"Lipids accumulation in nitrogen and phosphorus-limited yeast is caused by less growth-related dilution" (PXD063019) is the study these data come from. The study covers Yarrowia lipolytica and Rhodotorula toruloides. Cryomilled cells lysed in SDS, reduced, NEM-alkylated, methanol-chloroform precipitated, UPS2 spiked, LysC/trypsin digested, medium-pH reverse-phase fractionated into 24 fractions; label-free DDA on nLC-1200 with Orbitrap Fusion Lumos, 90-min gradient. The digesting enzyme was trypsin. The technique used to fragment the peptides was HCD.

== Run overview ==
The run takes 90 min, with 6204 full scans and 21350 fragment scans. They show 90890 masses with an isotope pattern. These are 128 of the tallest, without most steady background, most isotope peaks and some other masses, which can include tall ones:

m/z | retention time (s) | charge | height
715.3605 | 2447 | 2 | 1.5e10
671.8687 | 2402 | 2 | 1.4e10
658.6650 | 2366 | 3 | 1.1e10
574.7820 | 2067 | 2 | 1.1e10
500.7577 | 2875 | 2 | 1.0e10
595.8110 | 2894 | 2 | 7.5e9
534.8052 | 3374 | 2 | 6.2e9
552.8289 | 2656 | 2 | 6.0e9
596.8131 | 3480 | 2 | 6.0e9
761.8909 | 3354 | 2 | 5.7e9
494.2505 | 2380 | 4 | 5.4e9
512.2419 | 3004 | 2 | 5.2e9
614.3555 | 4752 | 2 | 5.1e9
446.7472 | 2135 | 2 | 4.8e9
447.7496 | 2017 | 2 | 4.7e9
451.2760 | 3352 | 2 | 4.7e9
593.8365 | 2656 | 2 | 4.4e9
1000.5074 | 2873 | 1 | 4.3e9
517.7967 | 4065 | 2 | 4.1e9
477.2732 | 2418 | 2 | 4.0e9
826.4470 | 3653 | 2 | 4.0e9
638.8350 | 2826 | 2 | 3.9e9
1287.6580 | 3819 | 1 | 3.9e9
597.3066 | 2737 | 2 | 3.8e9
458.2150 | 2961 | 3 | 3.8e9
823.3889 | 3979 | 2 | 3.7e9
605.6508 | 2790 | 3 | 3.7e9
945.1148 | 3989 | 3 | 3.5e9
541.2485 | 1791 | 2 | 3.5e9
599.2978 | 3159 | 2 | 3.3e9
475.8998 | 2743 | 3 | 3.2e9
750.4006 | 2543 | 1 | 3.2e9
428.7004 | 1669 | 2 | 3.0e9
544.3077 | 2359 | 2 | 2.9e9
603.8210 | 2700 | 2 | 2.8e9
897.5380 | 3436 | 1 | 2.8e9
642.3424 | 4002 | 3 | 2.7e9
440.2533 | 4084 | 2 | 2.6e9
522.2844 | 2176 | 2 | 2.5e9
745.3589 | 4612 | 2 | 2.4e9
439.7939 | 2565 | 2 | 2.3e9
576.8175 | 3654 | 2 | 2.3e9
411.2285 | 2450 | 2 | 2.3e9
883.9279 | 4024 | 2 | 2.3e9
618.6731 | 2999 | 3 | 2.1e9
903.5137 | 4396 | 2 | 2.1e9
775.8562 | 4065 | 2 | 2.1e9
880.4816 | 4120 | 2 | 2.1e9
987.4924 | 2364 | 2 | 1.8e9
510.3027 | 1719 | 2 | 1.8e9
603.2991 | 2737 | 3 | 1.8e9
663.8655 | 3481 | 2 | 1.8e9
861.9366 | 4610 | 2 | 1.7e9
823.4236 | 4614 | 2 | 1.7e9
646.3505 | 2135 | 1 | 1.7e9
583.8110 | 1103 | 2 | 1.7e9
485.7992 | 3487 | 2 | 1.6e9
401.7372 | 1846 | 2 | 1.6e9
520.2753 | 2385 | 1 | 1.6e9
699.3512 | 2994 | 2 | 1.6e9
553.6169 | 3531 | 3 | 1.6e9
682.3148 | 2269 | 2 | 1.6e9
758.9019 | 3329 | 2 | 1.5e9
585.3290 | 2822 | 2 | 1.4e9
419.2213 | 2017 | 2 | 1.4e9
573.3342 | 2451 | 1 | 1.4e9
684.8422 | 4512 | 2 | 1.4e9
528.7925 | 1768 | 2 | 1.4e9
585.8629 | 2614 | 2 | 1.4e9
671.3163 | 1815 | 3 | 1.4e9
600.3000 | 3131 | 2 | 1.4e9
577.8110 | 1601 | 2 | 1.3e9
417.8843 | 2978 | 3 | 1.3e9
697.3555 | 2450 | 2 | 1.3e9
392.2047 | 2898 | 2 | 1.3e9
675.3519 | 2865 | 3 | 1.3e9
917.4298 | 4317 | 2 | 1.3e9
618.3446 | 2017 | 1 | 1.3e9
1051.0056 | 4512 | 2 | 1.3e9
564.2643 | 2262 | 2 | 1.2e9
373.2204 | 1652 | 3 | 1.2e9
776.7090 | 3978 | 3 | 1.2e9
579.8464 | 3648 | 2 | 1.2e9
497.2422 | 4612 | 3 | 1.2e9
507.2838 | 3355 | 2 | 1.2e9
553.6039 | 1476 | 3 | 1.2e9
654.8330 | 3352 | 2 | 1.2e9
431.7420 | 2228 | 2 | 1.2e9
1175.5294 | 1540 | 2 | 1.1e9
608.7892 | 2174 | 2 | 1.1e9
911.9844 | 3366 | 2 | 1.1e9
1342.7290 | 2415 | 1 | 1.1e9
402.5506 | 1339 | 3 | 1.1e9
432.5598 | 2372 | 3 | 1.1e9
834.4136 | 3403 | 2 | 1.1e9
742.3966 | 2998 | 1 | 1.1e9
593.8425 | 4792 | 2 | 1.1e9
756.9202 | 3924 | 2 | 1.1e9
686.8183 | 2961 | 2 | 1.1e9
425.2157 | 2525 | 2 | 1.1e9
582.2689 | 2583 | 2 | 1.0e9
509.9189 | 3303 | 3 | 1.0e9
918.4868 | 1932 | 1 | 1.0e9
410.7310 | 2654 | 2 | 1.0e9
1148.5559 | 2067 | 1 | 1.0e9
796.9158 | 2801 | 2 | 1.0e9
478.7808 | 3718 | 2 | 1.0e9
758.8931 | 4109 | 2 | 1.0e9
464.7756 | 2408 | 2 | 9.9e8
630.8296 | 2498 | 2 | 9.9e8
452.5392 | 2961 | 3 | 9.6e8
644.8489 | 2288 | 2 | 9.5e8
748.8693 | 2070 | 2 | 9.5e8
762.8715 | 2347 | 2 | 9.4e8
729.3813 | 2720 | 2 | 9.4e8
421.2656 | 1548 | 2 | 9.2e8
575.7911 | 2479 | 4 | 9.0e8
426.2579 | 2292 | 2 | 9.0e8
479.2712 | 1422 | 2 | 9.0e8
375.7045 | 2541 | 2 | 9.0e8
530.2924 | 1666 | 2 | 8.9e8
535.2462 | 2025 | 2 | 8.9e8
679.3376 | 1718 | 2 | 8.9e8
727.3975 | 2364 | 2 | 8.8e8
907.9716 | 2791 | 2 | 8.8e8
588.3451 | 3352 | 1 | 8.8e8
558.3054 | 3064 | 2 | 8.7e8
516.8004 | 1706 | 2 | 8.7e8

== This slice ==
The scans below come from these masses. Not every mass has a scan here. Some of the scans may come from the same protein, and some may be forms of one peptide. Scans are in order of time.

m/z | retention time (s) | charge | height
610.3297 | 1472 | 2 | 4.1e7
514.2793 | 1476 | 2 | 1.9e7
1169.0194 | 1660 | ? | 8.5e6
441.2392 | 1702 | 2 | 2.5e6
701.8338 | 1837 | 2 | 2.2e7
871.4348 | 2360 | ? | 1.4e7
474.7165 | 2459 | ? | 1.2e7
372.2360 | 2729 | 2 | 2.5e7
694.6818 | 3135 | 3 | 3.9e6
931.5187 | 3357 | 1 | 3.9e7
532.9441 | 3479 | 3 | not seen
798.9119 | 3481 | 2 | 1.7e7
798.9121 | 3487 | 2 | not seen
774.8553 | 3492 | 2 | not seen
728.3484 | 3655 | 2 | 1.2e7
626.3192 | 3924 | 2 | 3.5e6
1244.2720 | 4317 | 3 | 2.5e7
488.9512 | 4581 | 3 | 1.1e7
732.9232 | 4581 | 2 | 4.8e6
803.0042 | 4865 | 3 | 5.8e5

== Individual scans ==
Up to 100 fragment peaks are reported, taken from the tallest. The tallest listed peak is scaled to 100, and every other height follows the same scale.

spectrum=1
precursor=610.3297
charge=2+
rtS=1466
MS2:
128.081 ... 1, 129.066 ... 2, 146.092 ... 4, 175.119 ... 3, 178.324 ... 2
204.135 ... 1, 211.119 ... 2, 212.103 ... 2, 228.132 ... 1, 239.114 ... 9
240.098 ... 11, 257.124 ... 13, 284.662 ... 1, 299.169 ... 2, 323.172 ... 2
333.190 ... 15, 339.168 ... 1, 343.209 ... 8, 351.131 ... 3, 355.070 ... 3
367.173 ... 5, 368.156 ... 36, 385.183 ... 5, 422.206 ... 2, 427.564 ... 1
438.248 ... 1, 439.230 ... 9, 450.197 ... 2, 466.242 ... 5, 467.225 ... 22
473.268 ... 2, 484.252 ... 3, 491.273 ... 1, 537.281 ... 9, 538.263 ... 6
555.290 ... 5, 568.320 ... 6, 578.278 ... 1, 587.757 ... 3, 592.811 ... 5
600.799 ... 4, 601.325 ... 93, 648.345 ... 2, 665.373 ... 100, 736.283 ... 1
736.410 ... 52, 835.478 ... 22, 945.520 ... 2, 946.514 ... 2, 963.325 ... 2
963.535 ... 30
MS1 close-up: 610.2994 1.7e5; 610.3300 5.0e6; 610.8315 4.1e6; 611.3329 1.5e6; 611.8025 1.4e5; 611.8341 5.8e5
Sequences that fit:
* QQQVAPPQPAR (near certain)
From: protein kinase C (FGENESH: predicted gene_14.205, A0A0K3CMC6)
Ion assignments: y1 175.12 | internal QV 228.13 | b2-H2O 239.11 | b2-NH3 240.10 | b2 257.12 | y5²⁺ 284.66 | internal QVA 299.17 | internal PPQ 323.17 | y6²⁺ 333.19 | y3 343.21 | b3-H2O 367.17 | b3-NH3 368.16 | b3 385.18 | b4-H2O 466.24 | b4-NH3 467.23 | b4 484.25 | b5-H2O 537.28 | b5-NH3 538.26 | b5 555.29 | y5 568.32 | p-H2O²⁺ 601.33 | y6-NH3 648.35 | y6 665.37 | y7 736.41 | y8 835.48 | y9-NH3 946.51 | y9 963.54

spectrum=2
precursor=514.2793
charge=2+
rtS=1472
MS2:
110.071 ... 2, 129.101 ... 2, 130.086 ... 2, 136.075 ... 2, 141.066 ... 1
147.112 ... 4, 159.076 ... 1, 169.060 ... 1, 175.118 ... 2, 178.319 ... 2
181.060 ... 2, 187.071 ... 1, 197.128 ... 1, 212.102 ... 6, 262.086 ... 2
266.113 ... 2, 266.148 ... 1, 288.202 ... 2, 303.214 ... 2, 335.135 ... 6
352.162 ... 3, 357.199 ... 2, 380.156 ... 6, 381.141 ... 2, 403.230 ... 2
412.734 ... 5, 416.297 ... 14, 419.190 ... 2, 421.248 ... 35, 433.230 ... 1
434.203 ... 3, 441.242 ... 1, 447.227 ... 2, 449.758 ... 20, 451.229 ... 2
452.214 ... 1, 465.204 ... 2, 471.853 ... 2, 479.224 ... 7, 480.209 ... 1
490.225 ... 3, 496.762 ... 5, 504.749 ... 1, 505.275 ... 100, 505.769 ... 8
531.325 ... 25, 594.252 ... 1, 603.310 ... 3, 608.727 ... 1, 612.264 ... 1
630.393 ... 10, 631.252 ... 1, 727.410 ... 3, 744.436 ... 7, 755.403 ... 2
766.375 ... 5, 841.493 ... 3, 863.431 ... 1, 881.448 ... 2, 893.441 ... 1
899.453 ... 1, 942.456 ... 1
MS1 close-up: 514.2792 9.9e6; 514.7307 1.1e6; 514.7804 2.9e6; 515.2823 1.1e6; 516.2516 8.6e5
Sequences that fit:
* EGPNVDLRK (near certain)
From: Timeless protein-domain containing protein (FGENESH: predicted gene_8.120, A0A0K3CFC2)
Ion assignments: y1-H2O 129.10 | y1-NH3 130.09 | y1 147.11 | a2 159.08 | b2-H2O 169.06 | b2 187.07 | internal PN 212.10 | b3-H2O 266.11 | y2 303.21 | b4-H2O 380.16 | b4-NH3 381.14 | y7-NH3²⁺ 412.73 | y3 416.30 | y7²⁺ 421.25 | y8-NH3²⁺ 441.24 | y8²⁺ 449.76 | b5-H2O 479.22 | b5-NH3 480.21 | p-H2O²⁺ 505.28 | p-NH3²⁺ 505.77 | y4 531.33 | b6-H2O 594.25 | b6 612.26 | y5 630.39 | y6-NH3 727.41 | y6 744.44 | y7 841.49 | b8-H2O 863.43 | b8 881.45

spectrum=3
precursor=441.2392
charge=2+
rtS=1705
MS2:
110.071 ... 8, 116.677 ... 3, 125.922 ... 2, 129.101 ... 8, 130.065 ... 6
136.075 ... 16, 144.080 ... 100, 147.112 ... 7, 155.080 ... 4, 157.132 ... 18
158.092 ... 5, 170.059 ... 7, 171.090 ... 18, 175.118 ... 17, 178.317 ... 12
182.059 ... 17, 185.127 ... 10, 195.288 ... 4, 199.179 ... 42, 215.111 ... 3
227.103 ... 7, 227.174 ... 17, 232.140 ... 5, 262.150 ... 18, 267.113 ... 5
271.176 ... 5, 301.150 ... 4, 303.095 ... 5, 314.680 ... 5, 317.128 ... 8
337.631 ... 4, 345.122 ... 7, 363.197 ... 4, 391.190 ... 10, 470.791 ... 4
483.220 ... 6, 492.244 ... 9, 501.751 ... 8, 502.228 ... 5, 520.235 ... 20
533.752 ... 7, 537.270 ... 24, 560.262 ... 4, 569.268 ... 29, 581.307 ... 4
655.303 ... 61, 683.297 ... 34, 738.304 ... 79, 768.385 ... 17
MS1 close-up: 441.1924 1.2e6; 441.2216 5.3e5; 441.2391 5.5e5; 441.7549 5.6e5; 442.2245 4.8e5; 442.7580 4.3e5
Sequences that fit:
* ILYETSR (near certain)
From: Timeless protein-domain containing protein (FGENESH: predicted gene_8.120, A0A0K3CFC2)
Ion assignments: Imm-Y 136.08 | y1-NH3 158.09 | y1 175.12 | a2 199.18 | b2 227.17 | y2 262.15 | y3 363.20 | y4 492.24 | y5 655.30 | y6 768.39

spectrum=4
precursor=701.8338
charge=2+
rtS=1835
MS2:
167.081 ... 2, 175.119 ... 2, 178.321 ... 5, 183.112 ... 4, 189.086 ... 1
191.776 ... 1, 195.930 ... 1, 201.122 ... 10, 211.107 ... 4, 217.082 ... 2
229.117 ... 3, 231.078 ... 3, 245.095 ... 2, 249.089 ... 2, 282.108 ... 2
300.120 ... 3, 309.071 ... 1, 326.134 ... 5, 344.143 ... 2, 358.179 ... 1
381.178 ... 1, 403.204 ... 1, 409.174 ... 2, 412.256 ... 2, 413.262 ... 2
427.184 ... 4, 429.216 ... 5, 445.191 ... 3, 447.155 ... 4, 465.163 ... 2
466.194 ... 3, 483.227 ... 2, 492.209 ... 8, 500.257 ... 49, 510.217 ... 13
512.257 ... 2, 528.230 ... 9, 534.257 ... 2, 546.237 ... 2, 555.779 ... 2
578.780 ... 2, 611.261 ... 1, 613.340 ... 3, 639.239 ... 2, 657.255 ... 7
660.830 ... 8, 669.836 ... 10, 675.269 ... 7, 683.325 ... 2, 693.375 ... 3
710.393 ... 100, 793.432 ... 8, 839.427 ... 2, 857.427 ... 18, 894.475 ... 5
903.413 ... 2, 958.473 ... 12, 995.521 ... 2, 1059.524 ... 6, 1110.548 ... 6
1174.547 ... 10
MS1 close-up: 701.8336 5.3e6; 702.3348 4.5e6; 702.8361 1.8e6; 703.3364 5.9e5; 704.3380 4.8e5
Sequences that fit:
* EVDTTM(ox)PLPNNR (near certain)
From: FGENESH: predicted gene_2.406 protein (FGENESH: predicted gene_2.406, A0A0K3CDY1)
Ion assignments: y1 175.12 | internal DT-CO 189.09 | a2 201.12 | b2-H2O 211.11 | internal DT 217.08 | b2 229.12 | internal TM(ox)-H2O 231.08 | internal M(ox)P 245.10 | internal TM(ox) 249.09 | b3-H2O 326.13 | b3 344.14 | internal M(ox)PL 358.18 | y3 403.20 | b4-H2O 427.18 | y7²⁺ 429.22 | b4 445.19 | internal DTTM(ox) 465.16 | y4-NH3 483.23 | y4 500.26 | b5-H2O 528.23 | b5 546.24 | y5 613.34 | p-CH4SO²⁺ 669.84 | b6-H2O 675.27 | y6 710.39 | y7-CH4SO 793.43 | y7 857.43 | y8-CH4SO 894.48 | b8 903.41 | y8 958.47 | y9-CH4SO 995.52 | y9 1059.52 | y10-CH4SO 1110.55 | y10 1174.55

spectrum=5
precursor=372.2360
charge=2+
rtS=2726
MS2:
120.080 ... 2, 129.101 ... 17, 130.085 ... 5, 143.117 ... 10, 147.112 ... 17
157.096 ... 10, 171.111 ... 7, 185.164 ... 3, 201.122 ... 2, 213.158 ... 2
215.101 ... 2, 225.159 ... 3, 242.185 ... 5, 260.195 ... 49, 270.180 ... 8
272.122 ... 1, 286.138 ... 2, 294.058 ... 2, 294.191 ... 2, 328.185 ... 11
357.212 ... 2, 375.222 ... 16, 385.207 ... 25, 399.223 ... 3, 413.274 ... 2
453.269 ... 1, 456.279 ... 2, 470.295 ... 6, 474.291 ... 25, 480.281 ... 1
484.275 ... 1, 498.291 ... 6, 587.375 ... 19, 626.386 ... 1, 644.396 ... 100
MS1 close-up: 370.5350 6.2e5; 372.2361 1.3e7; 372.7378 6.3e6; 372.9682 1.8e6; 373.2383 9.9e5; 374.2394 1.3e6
Sequences that fit:
* VGIVDIK (very likely)
From: protein kinase C (FGENESH: predicted gene_14.205, A0A0K3CMC6)
Ion assignments: a2 129.10 | y1-NH3 130.09 | internal GI-CO 143.12 | y1 147.11 | b2 157.10 | internal GI 171.11 | internal IV-CO 185.16 | internal IV 213.16 | internal VD 215.10 | a3 242.19 | y2 260.20 | b3 270.18 | y5²⁺ 294.19 | internal IVD 328.19 | y3-H2O 357.21 | y3 375.22 | internal GIVD 385.21 | y4-H2O 456.28 | y4 474.29 | b5 484.28 | y5 587.38 | y6-H2O 626.39 | y6 644.40

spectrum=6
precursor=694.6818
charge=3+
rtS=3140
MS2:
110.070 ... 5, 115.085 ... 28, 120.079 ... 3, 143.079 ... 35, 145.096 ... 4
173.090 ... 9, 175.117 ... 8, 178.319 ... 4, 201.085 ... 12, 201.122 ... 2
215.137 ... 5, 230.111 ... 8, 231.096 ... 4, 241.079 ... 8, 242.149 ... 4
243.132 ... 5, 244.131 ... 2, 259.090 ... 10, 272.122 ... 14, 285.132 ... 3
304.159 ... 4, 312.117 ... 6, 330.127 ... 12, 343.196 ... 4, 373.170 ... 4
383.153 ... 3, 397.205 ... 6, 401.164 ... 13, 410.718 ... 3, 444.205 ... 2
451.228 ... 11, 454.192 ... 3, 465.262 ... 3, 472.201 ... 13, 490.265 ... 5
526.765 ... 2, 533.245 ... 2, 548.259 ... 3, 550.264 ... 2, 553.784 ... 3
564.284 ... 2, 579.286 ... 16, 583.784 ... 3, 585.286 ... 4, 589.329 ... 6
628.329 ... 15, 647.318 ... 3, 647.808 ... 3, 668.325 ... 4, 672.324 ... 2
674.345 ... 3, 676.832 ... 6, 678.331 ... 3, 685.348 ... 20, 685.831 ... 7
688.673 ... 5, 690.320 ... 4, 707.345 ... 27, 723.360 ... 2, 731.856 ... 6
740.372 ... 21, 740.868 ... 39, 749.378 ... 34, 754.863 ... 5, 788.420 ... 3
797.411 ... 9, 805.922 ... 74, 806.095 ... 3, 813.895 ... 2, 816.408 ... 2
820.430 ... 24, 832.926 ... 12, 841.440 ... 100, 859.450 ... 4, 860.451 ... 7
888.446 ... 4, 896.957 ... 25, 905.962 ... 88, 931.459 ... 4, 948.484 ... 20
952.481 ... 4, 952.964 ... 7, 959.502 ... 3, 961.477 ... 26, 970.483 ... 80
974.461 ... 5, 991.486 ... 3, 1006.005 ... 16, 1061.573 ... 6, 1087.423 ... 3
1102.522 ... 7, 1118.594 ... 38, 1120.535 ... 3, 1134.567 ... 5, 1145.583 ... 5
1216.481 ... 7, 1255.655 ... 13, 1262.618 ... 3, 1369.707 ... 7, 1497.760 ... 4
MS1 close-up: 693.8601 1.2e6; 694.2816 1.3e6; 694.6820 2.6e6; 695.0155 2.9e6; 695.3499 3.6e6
Sequences that fit:
* AAEEAIQNHGLQIQQFER (near certain)
From: FGENESH: predicted gene_2.406 protein (FGENESH: predicted gene_2.406, A0A0K3CDY1)
Ion assignments: Imm-H 110.07 | a2 115.09 | Imm-F 120.08 | b2 143.08 | internal AE-CO 173.09 | y1 175.12 | internal AE 201.09 | internal EE-CO 231.10 | internal EE-H2O 241.08 | internal IQ 242.15 | a3 244.13 | internal EE 259.09 | b3 272.12 | y2 304.16 | internal AEE-H2O 312.12 | internal AEE 330.13 | a4 373.17 | b4-H2O 383.15 | b4 401.16 | y6²⁺ 410.72 | a5 444.21 | y3 451.23 | b5-H2O 454.19 | b5 472.20 | y4 579.29 | b6 585.29 | y10²⁺ 628.33 | y11-NH3²⁺ 676.83 | y11²⁺ 685.35 | p-H2O³⁺ 688.67 | y5-NH3 690.32 | y5 707.35 | y12-H2O²⁺ 740.37 | y12-NH3²⁺ 740.87 | y12²⁺ 749.38 | y13-NH3²⁺ 797.41 | y13²⁺ 805.92 | b15²⁺ 816.41 | y6 820.43 | y14-NH3²⁺ 832.93 | y14²⁺ 841.44 | y15-H2O²⁺ 896.96 | y15²⁺ 905.96 | y7-NH3 931.46 | y7 948.48 | y16-H2O²⁺ 961.48 | y16²⁺ 970.48 | y17²⁺ 1006.01 | y8 1061.57 | y9 1118.59 | b11 1134.57 | y10 1255.66 | b12 1262.62 | y11 1369.71 | y12 1497.76

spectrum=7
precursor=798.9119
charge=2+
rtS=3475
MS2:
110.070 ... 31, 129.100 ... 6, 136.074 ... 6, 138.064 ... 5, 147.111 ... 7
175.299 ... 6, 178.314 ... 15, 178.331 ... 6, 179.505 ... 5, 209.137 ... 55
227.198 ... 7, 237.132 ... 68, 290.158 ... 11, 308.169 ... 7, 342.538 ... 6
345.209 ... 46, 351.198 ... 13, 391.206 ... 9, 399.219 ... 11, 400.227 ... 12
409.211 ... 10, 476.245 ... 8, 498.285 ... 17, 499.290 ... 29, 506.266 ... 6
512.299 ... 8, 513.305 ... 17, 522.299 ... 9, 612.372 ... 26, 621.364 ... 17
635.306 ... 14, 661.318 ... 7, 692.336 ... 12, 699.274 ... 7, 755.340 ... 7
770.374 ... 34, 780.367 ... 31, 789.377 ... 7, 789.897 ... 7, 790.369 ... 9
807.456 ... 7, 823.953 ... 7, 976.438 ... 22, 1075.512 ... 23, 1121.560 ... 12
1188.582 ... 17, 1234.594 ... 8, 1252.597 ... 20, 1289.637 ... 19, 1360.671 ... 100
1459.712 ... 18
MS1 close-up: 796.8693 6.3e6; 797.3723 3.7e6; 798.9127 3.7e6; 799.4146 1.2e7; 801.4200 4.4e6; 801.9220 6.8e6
Sequences that fit:
* HVATLVWENAMPTK (near certain)
From: protein kinase C (FGENESH: predicted gene_14.205, A0A0K3CMC6)
Ion assignments: Imm-H 110.07 | y1-H2O 129.10 | y1 147.11 | a2 209.14 | b2 237.13 | b3-H2O 290.16 | b3 308.17 | y3 345.21 | b4-H2O 391.21 | b4 409.21 | y4 476.25 | b5 522.30 | b6 621.36 | y6 661.32 | p-H2O²⁺ 789.90 | y7 790.37 | b7 807.46 | y8 976.44 | y9 1075.51 | b10 1121.56 | y10 1188.58 | b11-H2O 1234.59 | b11 1252.60 | y11 1289.64 | y12 1360.67

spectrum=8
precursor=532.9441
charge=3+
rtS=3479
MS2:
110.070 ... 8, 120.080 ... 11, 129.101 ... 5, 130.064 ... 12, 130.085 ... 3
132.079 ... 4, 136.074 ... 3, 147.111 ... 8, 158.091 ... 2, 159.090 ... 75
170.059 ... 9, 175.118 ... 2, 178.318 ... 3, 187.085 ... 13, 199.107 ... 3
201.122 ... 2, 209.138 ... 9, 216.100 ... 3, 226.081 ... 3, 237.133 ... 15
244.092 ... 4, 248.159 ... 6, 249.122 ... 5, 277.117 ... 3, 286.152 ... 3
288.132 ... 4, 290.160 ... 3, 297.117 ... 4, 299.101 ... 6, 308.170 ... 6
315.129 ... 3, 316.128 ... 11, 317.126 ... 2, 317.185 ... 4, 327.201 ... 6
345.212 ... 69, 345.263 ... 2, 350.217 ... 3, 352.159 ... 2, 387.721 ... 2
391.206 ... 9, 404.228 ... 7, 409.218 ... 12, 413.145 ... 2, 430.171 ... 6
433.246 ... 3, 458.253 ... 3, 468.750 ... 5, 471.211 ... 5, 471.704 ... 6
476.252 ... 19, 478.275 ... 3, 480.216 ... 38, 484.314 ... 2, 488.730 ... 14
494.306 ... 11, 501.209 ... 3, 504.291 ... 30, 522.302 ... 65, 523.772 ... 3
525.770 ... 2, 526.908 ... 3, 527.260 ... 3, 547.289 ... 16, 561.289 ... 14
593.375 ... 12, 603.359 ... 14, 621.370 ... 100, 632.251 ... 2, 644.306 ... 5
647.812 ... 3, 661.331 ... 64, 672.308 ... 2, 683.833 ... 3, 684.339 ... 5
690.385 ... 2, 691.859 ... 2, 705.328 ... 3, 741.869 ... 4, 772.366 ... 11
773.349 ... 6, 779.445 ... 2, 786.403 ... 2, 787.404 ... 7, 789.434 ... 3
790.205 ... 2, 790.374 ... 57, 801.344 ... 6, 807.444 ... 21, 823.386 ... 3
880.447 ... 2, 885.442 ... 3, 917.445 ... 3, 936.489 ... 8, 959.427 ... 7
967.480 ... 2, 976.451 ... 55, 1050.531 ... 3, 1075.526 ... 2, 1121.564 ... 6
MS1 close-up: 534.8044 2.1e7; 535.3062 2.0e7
Same neutral mass as scan 7, in a different charge state and at about the same time. Shared peaks include scan 7's b10, y1, y3, y4, y6, y7, y8 and y9.
Sequences that fit:
* HVATLVWENAMPTK (near certain)
From: protein kinase C (FGENESH: predicted gene_14.205, A0A0K3CMC6)
Ion assignments: Imm-H 110.07 | y1-H2O 129.10 | y1-NH3 130.09 | y1 147.11 | Imm-W 159.09 | internal PT 199.11 | a2 209.14 | internal EN-H2O 226.08 | b2 237.13 | internal EN 244.09 | y2 248.16 | internal VW 286.15 | internal WE-CO 288.13 | b3-H2O 290.16 | internal ENA-H2O 297.12 | b3 308.17 | internal ENA 315.13 | internal WE 316.13 | internal NAM 317.13 | y3-H2O 327.20 | y3 345.21 | b4-H2O 391.21 | b7²⁺ 404.23 | b4 409.22 | internal WEN 430.17 | b8²⁺ 468.75 | y4 476.25 | y8-NH3²⁺ 480.22 | y8²⁺ 488.73 | a5 494.31 | internal WENA 501.21 | b5-H2O 504.29 | b5 522.30 | b9²⁺ 525.77 | y5 547.29 | b10²⁺ 561.29 | a6 593.38 | b6-H2O 603.36 | b6 621.37 | y6-NH3 644.31 | y6 661.33 | y7-H2O 772.37 | y7-NH3 773.35 | b7-H2O 789.43 | y7 790.37 | b7 807.44 | b8 936.49 | y8-NH3 959.43 | y8 976.45 | b9 1050.53 | y9 1075.53 | b10 1121.56

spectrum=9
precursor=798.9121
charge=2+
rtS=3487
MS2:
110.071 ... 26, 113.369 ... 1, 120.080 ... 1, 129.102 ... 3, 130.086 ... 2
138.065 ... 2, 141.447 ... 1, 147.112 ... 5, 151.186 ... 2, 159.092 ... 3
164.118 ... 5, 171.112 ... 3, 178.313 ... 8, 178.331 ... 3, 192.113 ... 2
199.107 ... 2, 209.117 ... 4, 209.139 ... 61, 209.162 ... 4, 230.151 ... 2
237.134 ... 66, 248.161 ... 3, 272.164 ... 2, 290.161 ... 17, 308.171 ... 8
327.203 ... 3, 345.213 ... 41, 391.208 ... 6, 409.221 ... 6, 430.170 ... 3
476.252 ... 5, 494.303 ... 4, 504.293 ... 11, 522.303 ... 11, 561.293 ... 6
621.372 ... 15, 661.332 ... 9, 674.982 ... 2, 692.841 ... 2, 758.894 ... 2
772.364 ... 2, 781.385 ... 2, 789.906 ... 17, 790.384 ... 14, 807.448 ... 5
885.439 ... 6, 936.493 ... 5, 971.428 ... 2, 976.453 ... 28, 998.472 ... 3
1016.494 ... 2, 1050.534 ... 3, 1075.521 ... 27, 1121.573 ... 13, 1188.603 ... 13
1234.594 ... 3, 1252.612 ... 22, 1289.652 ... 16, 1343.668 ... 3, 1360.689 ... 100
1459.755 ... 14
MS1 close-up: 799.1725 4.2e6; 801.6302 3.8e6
Same precursor as scan 7 and at about the same time. Recurring here: scan 7's y3, y4, y6, y8, y9, y10, y11 and y12.
Sequences that fit:
* HVATLVWENAMPTK (near certain)
From: protein kinase C (FGENESH: predicted gene_14.205, A0A0K3CMC6)
Ion assignments: Imm-H 110.07 | y1-H2O 129.10 | y1-NH3 130.09 | y1 147.11 | Imm-W 159.09 | internal VA 171.11 | internal PT 199.11 | a2 209.14 | y2-H2O 230.15 | b2 237.13 | y2 248.16 | b3-H2O 290.16 | b3 308.17 | y3-H2O 327.20 | y3 345.21 | b4-H2O 391.21 | b4 409.22 | internal WEN 430.17 | y4 476.25 | b5-H2O 504.29 | b5 522.30 | b10²⁺ 561.29 | b6 621.37 | y6 661.33 | y7-H2O 772.36 | p-H2O²⁺ 789.91 | b7 807.45 | b8 936.49 | y8 976.45 | b9 1050.53 | y9 1075.52 | b10 1121.57 | y10 1188.60 | b11-H2O 1234.59 | b11 1252.61 | y11 1289.65 | y12-NH3 1343.67 | y12 1360.69 | y13 1459.76

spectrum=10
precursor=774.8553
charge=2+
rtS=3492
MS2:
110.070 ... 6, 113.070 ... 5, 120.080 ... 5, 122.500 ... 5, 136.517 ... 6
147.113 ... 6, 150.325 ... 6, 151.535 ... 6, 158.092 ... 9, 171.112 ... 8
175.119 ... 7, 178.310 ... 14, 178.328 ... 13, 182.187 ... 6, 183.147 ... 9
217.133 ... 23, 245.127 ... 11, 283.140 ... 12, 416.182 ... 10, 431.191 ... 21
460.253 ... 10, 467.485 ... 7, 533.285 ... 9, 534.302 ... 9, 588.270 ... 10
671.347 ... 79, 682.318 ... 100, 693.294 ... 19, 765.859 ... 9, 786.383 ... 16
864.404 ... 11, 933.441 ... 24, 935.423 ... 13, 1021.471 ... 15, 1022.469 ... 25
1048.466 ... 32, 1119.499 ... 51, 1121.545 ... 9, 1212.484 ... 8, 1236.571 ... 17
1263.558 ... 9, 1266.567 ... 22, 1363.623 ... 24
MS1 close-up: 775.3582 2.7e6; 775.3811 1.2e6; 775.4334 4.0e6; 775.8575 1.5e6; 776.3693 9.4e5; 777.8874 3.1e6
Sequences that fit:
* NAPFADFDPNPSTR (near certain)
From: FGENESH: predicted gene_2.406 protein (FGENESH: predicted gene_2.406, A0A0K3CDY1)
Ion assignments: Imm-F 120.08 | a2 158.09 | y1 175.12 | internal PF-CO 217.13 | internal PF 245.13 | b3 283.14 | internal PFAD 431.19 | y4 460.25 | y6 671.35 | y12²⁺ 682.32 | p-H2O²⁺ 765.86 | y7 786.38 | y8 933.44 | y9 1048.47 | y10 1119.50 | y11 1266.57 | y12 1363.62

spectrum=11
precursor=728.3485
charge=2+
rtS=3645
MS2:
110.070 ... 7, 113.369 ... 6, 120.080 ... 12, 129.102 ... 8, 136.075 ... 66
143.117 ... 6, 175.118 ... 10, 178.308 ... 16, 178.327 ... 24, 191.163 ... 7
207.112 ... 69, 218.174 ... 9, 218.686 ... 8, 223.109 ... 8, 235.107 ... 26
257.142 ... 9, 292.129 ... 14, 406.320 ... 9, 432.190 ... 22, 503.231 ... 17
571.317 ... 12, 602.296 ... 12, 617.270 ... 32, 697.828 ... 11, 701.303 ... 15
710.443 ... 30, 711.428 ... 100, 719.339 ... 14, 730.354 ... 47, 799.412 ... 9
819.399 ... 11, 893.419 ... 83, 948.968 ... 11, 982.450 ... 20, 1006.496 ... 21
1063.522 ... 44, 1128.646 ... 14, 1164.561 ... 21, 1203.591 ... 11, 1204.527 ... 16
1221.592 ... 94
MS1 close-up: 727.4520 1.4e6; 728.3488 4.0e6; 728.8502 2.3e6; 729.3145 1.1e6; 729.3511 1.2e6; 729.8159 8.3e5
Sequences that fit:
* AYGTGLYLNAC(nem)GK (near certain)
From: protein kinase C (FGENESH: predicted gene_14.205, A0A0K3CMC6)
Ion assignments: y1-H2O 129.10 | Imm-Y 136.08 | a2 207.11 | b2 235.11 | b3 292.13 | y3 432.19 | y4 503.23 | y11-H2O²⁺ 602.30 | y5 617.27 | p-H2O²⁺ 719.34 | y6 730.35 | y7 893.42 | y8 1006.50 | y9 1063.52 | y10 1164.56 | y11-H2O 1203.59 | y11 1221.59

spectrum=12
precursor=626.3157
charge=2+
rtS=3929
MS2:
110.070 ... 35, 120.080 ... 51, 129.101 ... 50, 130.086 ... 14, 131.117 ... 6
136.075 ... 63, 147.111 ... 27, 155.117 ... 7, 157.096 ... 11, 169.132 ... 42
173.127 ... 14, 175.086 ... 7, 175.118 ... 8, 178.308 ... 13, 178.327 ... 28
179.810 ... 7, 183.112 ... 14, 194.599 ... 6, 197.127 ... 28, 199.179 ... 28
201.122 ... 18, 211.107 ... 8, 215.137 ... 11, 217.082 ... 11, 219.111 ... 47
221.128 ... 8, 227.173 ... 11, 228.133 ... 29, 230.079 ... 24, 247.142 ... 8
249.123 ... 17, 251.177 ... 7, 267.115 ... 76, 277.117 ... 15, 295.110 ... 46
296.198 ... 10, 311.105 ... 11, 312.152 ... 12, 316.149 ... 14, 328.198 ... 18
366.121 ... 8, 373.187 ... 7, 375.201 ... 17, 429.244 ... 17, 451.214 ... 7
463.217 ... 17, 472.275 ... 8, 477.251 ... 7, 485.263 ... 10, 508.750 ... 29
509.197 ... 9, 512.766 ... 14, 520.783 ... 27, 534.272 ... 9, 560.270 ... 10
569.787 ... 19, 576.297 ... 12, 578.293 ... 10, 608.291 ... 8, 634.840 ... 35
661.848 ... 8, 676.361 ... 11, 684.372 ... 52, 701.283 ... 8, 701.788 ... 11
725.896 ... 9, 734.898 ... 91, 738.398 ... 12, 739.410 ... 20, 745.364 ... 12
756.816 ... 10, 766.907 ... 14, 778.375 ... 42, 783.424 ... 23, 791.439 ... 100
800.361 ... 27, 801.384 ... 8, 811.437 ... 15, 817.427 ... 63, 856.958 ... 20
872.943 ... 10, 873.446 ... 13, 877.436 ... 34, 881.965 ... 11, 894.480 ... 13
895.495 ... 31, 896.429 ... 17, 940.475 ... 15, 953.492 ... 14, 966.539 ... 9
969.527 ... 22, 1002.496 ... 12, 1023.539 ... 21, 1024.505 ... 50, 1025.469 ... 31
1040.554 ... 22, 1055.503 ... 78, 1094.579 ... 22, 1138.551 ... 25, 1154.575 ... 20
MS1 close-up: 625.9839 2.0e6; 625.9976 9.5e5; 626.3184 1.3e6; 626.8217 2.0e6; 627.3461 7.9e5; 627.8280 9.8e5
Sequences that fit: unassigned

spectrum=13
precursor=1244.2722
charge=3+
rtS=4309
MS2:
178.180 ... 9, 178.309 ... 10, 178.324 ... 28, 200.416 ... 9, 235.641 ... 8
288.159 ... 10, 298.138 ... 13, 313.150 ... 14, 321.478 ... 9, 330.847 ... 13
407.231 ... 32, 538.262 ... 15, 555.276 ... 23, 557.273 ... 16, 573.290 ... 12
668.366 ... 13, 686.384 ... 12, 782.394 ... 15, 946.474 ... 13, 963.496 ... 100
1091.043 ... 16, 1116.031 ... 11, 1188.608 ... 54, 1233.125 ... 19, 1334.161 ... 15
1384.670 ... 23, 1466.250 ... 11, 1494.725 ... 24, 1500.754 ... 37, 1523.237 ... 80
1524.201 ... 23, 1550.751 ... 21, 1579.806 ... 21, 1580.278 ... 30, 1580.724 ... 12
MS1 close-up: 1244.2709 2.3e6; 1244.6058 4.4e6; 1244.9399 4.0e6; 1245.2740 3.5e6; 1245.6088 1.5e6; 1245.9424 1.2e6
Sequences that fit:
* DSIGSLLGGYTSDAGRPAQQQQPSQPQPPSFQPYK (very likely)
From: protein kinase C (FGENESH: predicted gene_14.205, A0A0K3CMC6)
Ion assignments: a3 288.16 | b3-H2O 298.14 | internal QPS 313.15 | y3 407.23 | internal PSQPQ 538.26 | b6-H2O 555.28 | internal PPSFQ 557.27 | b6 573.29 | b7-H2O 668.37 | b7 686.38 | y8-NH3 946.47 | y19²⁺ 1091.04 | b22²⁺ 1116.03 | y10 1188.61 | y22²⁺ 1233.13 | y24²⁺ 1334.16 | b27²⁺ 1384.67 | y27²⁺ 1494.73 | y13 1500.75 | y28²⁺ 1523.24 | b16 1550.75

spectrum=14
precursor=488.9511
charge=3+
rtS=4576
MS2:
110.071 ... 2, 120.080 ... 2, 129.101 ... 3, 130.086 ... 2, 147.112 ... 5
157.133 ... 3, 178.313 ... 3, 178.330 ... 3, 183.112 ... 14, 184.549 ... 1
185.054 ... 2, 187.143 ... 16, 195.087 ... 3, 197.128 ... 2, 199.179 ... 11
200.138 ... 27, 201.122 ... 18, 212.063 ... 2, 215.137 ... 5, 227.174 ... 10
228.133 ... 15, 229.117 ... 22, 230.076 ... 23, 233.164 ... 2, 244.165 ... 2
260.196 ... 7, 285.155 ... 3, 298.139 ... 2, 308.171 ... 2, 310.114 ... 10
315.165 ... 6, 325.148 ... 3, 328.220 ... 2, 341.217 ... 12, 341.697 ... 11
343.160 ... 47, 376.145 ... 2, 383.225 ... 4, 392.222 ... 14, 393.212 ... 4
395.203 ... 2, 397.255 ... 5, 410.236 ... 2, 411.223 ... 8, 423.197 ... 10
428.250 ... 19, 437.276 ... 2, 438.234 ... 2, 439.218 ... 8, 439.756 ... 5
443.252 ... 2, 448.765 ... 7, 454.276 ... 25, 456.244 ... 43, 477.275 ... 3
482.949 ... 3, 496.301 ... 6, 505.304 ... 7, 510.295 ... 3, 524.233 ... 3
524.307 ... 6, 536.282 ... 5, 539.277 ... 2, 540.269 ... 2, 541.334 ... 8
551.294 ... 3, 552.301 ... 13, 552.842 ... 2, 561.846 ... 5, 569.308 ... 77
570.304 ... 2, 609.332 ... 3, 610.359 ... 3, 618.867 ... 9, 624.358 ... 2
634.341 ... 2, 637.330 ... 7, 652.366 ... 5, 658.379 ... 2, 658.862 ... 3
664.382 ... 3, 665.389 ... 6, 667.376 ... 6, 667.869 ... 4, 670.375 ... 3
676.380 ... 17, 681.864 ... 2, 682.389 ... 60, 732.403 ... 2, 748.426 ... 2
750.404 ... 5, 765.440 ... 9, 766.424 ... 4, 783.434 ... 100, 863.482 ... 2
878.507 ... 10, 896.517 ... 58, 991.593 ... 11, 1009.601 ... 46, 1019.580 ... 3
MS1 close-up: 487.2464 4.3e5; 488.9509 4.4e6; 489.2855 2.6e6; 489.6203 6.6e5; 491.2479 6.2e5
Sequences that fit:
* LDNILLTLDGHIK (near certain)
From: protein kinase C (FGENESH: predicted gene_14.205, A0A0K3CMC6)
Ion assignments: Imm-H 110.07 | y1-H2O 129.10 | y1-NH3 130.09 | y1 147.11 | internal LT-CO 187.14 | internal GH 195.09 | internal LT-H2O 197.13 | internal IL-CO 199.18 | internal NI-CO 200.14 | a2 201.12 | internal LT 215.14 | internal IL 227.17 | internal NI 228.13 | b2 229.12 | internal DN 230.08 | y2 260.20 | y5²⁺ 285.16 | internal GHI 308.17 | internal DGH 310.11 | a3 315.17 | b3-H2O 325.15 | internal LLT 328.22 | internal NIL 341.22 | y6²⁺ 341.70 | b3 343.16 | y7²⁺ 392.22 | y3 397.26 | internal LDGH 423.20 | a4 428.25 | b4-H2O 438.23 | b4-NH3 439.22 | y8-H2O²⁺ 439.76 | internal LTLD 443.25 | y8²⁺ 448.77 | y4 454.28 | b4 456.24 | p-H2O³⁺ 482.95 | y9-H2O²⁺ 496.30 | y9²⁺ 505.30 | y5-H2O 551.29 | b5-NH3 552.30 | y10-H2O²⁺ 552.84 | y10²⁺ 561.85 | y5 569.31 | y11-NH3²⁺ 610.36 | y11²⁺ 618.87 | y6-H2O 664.38 | b6-NH3 665.39 | y12-H2O²⁺ 667.38 | y12-NH3²⁺ 667.87 | y12²⁺ 676.38 | y6 682.39 | y7 783.43 | y8-H2O 878.51 | y8 896.52 | y9-H2O 991.59 | y9 1009.60

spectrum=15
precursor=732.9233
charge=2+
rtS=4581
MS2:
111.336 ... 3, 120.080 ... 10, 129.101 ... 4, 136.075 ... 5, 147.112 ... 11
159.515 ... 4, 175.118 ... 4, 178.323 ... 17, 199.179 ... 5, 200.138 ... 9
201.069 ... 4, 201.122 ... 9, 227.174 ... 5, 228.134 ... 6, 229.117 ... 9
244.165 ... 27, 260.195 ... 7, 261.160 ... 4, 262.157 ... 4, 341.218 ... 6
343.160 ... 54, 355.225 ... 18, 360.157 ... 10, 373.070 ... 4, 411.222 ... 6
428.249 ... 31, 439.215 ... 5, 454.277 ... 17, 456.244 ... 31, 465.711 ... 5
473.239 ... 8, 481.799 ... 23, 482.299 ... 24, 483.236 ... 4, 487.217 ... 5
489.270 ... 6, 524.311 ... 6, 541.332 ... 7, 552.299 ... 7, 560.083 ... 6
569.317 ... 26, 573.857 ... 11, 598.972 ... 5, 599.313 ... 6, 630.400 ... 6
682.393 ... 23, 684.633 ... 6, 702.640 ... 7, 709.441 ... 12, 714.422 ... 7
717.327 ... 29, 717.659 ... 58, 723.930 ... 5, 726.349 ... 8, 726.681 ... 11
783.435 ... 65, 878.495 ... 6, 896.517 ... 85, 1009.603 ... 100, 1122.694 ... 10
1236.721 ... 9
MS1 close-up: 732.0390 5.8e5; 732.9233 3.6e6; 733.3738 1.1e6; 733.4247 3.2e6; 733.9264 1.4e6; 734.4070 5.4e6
The same neutral mass as scan 14, at another charge and at about the same time. Recurring here: scan 14's b4, y1, y2, y4, y6, y7, y8 and y9.
Sequences that fit:
* LDNILLTLDGHIK (near certain)
From: protein kinase C (FGENESH: predicted gene_14.205, A0A0K3CMC6)
Ion assignments: y1-H2O 129.10 | y1 147.11 | internal IL-CO 199.18 | internal NI-CO 200.14 | a2 201.12 | internal IL 227.17 | internal NI 228.13 | b2 229.12 | y2 260.20 | internal NIL 341.22 | b3 343.16 | a4 428.25 | b4-NH3 439.22 | y4 454.28 | b4 456.24 | b5-NH3 552.30 | y6 682.39 | y7 783.44 | y8-H2O 878.50 | y8 896.52 | y9 1009.60 | y10 1122.69 | y11 1236.72

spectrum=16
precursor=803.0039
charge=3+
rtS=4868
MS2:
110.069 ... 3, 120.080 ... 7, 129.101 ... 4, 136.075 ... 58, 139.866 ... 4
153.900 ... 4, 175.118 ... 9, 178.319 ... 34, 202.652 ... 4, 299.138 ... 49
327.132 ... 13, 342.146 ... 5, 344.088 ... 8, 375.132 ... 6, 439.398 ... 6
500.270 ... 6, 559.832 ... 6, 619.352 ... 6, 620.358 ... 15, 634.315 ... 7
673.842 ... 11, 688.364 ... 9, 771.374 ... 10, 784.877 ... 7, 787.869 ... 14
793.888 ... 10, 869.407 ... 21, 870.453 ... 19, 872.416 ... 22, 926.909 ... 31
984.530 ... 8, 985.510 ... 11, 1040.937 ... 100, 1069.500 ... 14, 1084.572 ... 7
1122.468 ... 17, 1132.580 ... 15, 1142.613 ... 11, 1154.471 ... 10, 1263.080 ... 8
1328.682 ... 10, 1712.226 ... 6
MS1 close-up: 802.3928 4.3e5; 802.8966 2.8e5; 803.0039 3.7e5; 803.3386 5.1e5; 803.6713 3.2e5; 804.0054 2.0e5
Sequences that fit:
* YYC(nem)DYC(nem)DVFLTHDSASVR (near certain)
From: U1 small nuclear ribonucleoprotein C (Rt10032_c07g3231, A0A511KIF5)
Ion assignments: Imm-H 110.07 | Imm-F 120.08 | Imm-Y 136.08 | y1 175.12 | a2 299.14 | b2 327.13 | internal C(nem)D 344.09 | y6 634.32 | y12²⁺ 673.84 | y7 771.37 | y13²⁺ 787.87 | y14²⁺ 869.41 | y8 872.42 | y15²⁺ 926.91 | y9 985.51 | y16²⁺ 1040.94 | y17²⁺ 1122.47 | y10 1132.58 | y12-H2O 1328.68

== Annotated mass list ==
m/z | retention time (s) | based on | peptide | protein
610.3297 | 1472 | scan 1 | QQQVAPPQPAR | protein kinase C (A0A0K3CMC6)
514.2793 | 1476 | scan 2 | EGPNVDLRK | Timeless protein-domain containing protein (A0A0K3CFC2)
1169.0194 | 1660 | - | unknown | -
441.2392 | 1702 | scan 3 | ILYETSR | Timeless protein-domain containing protein (A0A0K3CFC2)
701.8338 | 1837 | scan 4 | EVDTTM(ox)PLPNNR | FGENESH: predicted gene_2.406 protein (A0A0K3CDY1)
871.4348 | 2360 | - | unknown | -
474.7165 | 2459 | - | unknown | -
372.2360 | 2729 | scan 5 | VGIVDIK | protein kinase C (A0A0K3CMC6)
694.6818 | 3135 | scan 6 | AAEEAIQNHGLQIQQFER | FGENESH: predicted gene_2.406 protein (A0A0K3CDY1)
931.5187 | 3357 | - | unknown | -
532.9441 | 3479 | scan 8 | HVATLVWENAMPTK | protein kinase C (A0A0K3CMC6)
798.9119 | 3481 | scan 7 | HVATLVWENAMPTK | protein kinase C (A0A0K3CMC6)
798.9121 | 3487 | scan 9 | HVATLVWENAMPTK | protein kinase C (A0A0K3CMC6)
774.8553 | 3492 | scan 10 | NAPFADFDPNPSTR | FGENESH: predicted gene_2.406 protein (A0A0K3CDY1)
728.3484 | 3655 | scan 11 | AYGTGLYLNAC(nem)GK | protein kinase C (A0A0K3CMC6)
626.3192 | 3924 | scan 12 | unknown | -
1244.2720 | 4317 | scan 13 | DSIGSLLGGYTSDAGRPAQQQQPSQPQPPSFQPYK | protein kinase C (A0A0K3CMC6)
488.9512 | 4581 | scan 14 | LDNILLTLDGHIK | protein kinase C (A0A0K3CMC6)
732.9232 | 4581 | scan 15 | LDNILLTLDGHIK | protein kinase C (A0A0K3CMC6)
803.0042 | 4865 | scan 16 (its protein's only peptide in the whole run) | YYC(nem)DYC(nem)DVFLTHDSASVR | U1 small nuclear ribonucleoprotein C (A0A511KIF5) (rests on one peptide)

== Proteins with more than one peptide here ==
- Scans 1, 5, 7, 8, 9, 11, 13, 14 and 15: 6 peptides of protein kinase C (FGENESH: predicted gene_14.205, A0A0K3CMC6). These scans cover residues 94-107, 225-231, 269-281, 1215-1249, 1370-1380 and 1517-1529 of its 1715 residues.
- Scans 2 and 3: 2 peptides of Timeless protein-domain containing protein (FGENESH: predicted gene_8.120, A0A0K3CFC2). These scans cover residues 410-416 and 733-741 of its 1214 residues.
- Scans 4, 6 and 10: 3 peptides of FGENESH: predicted gene_2.406 protein (FGENESH: predicted gene_2.406, A0A0K3CDY1). These scans cover residues 40-53, 62-73 and 1402-1419 of its 1773 residues.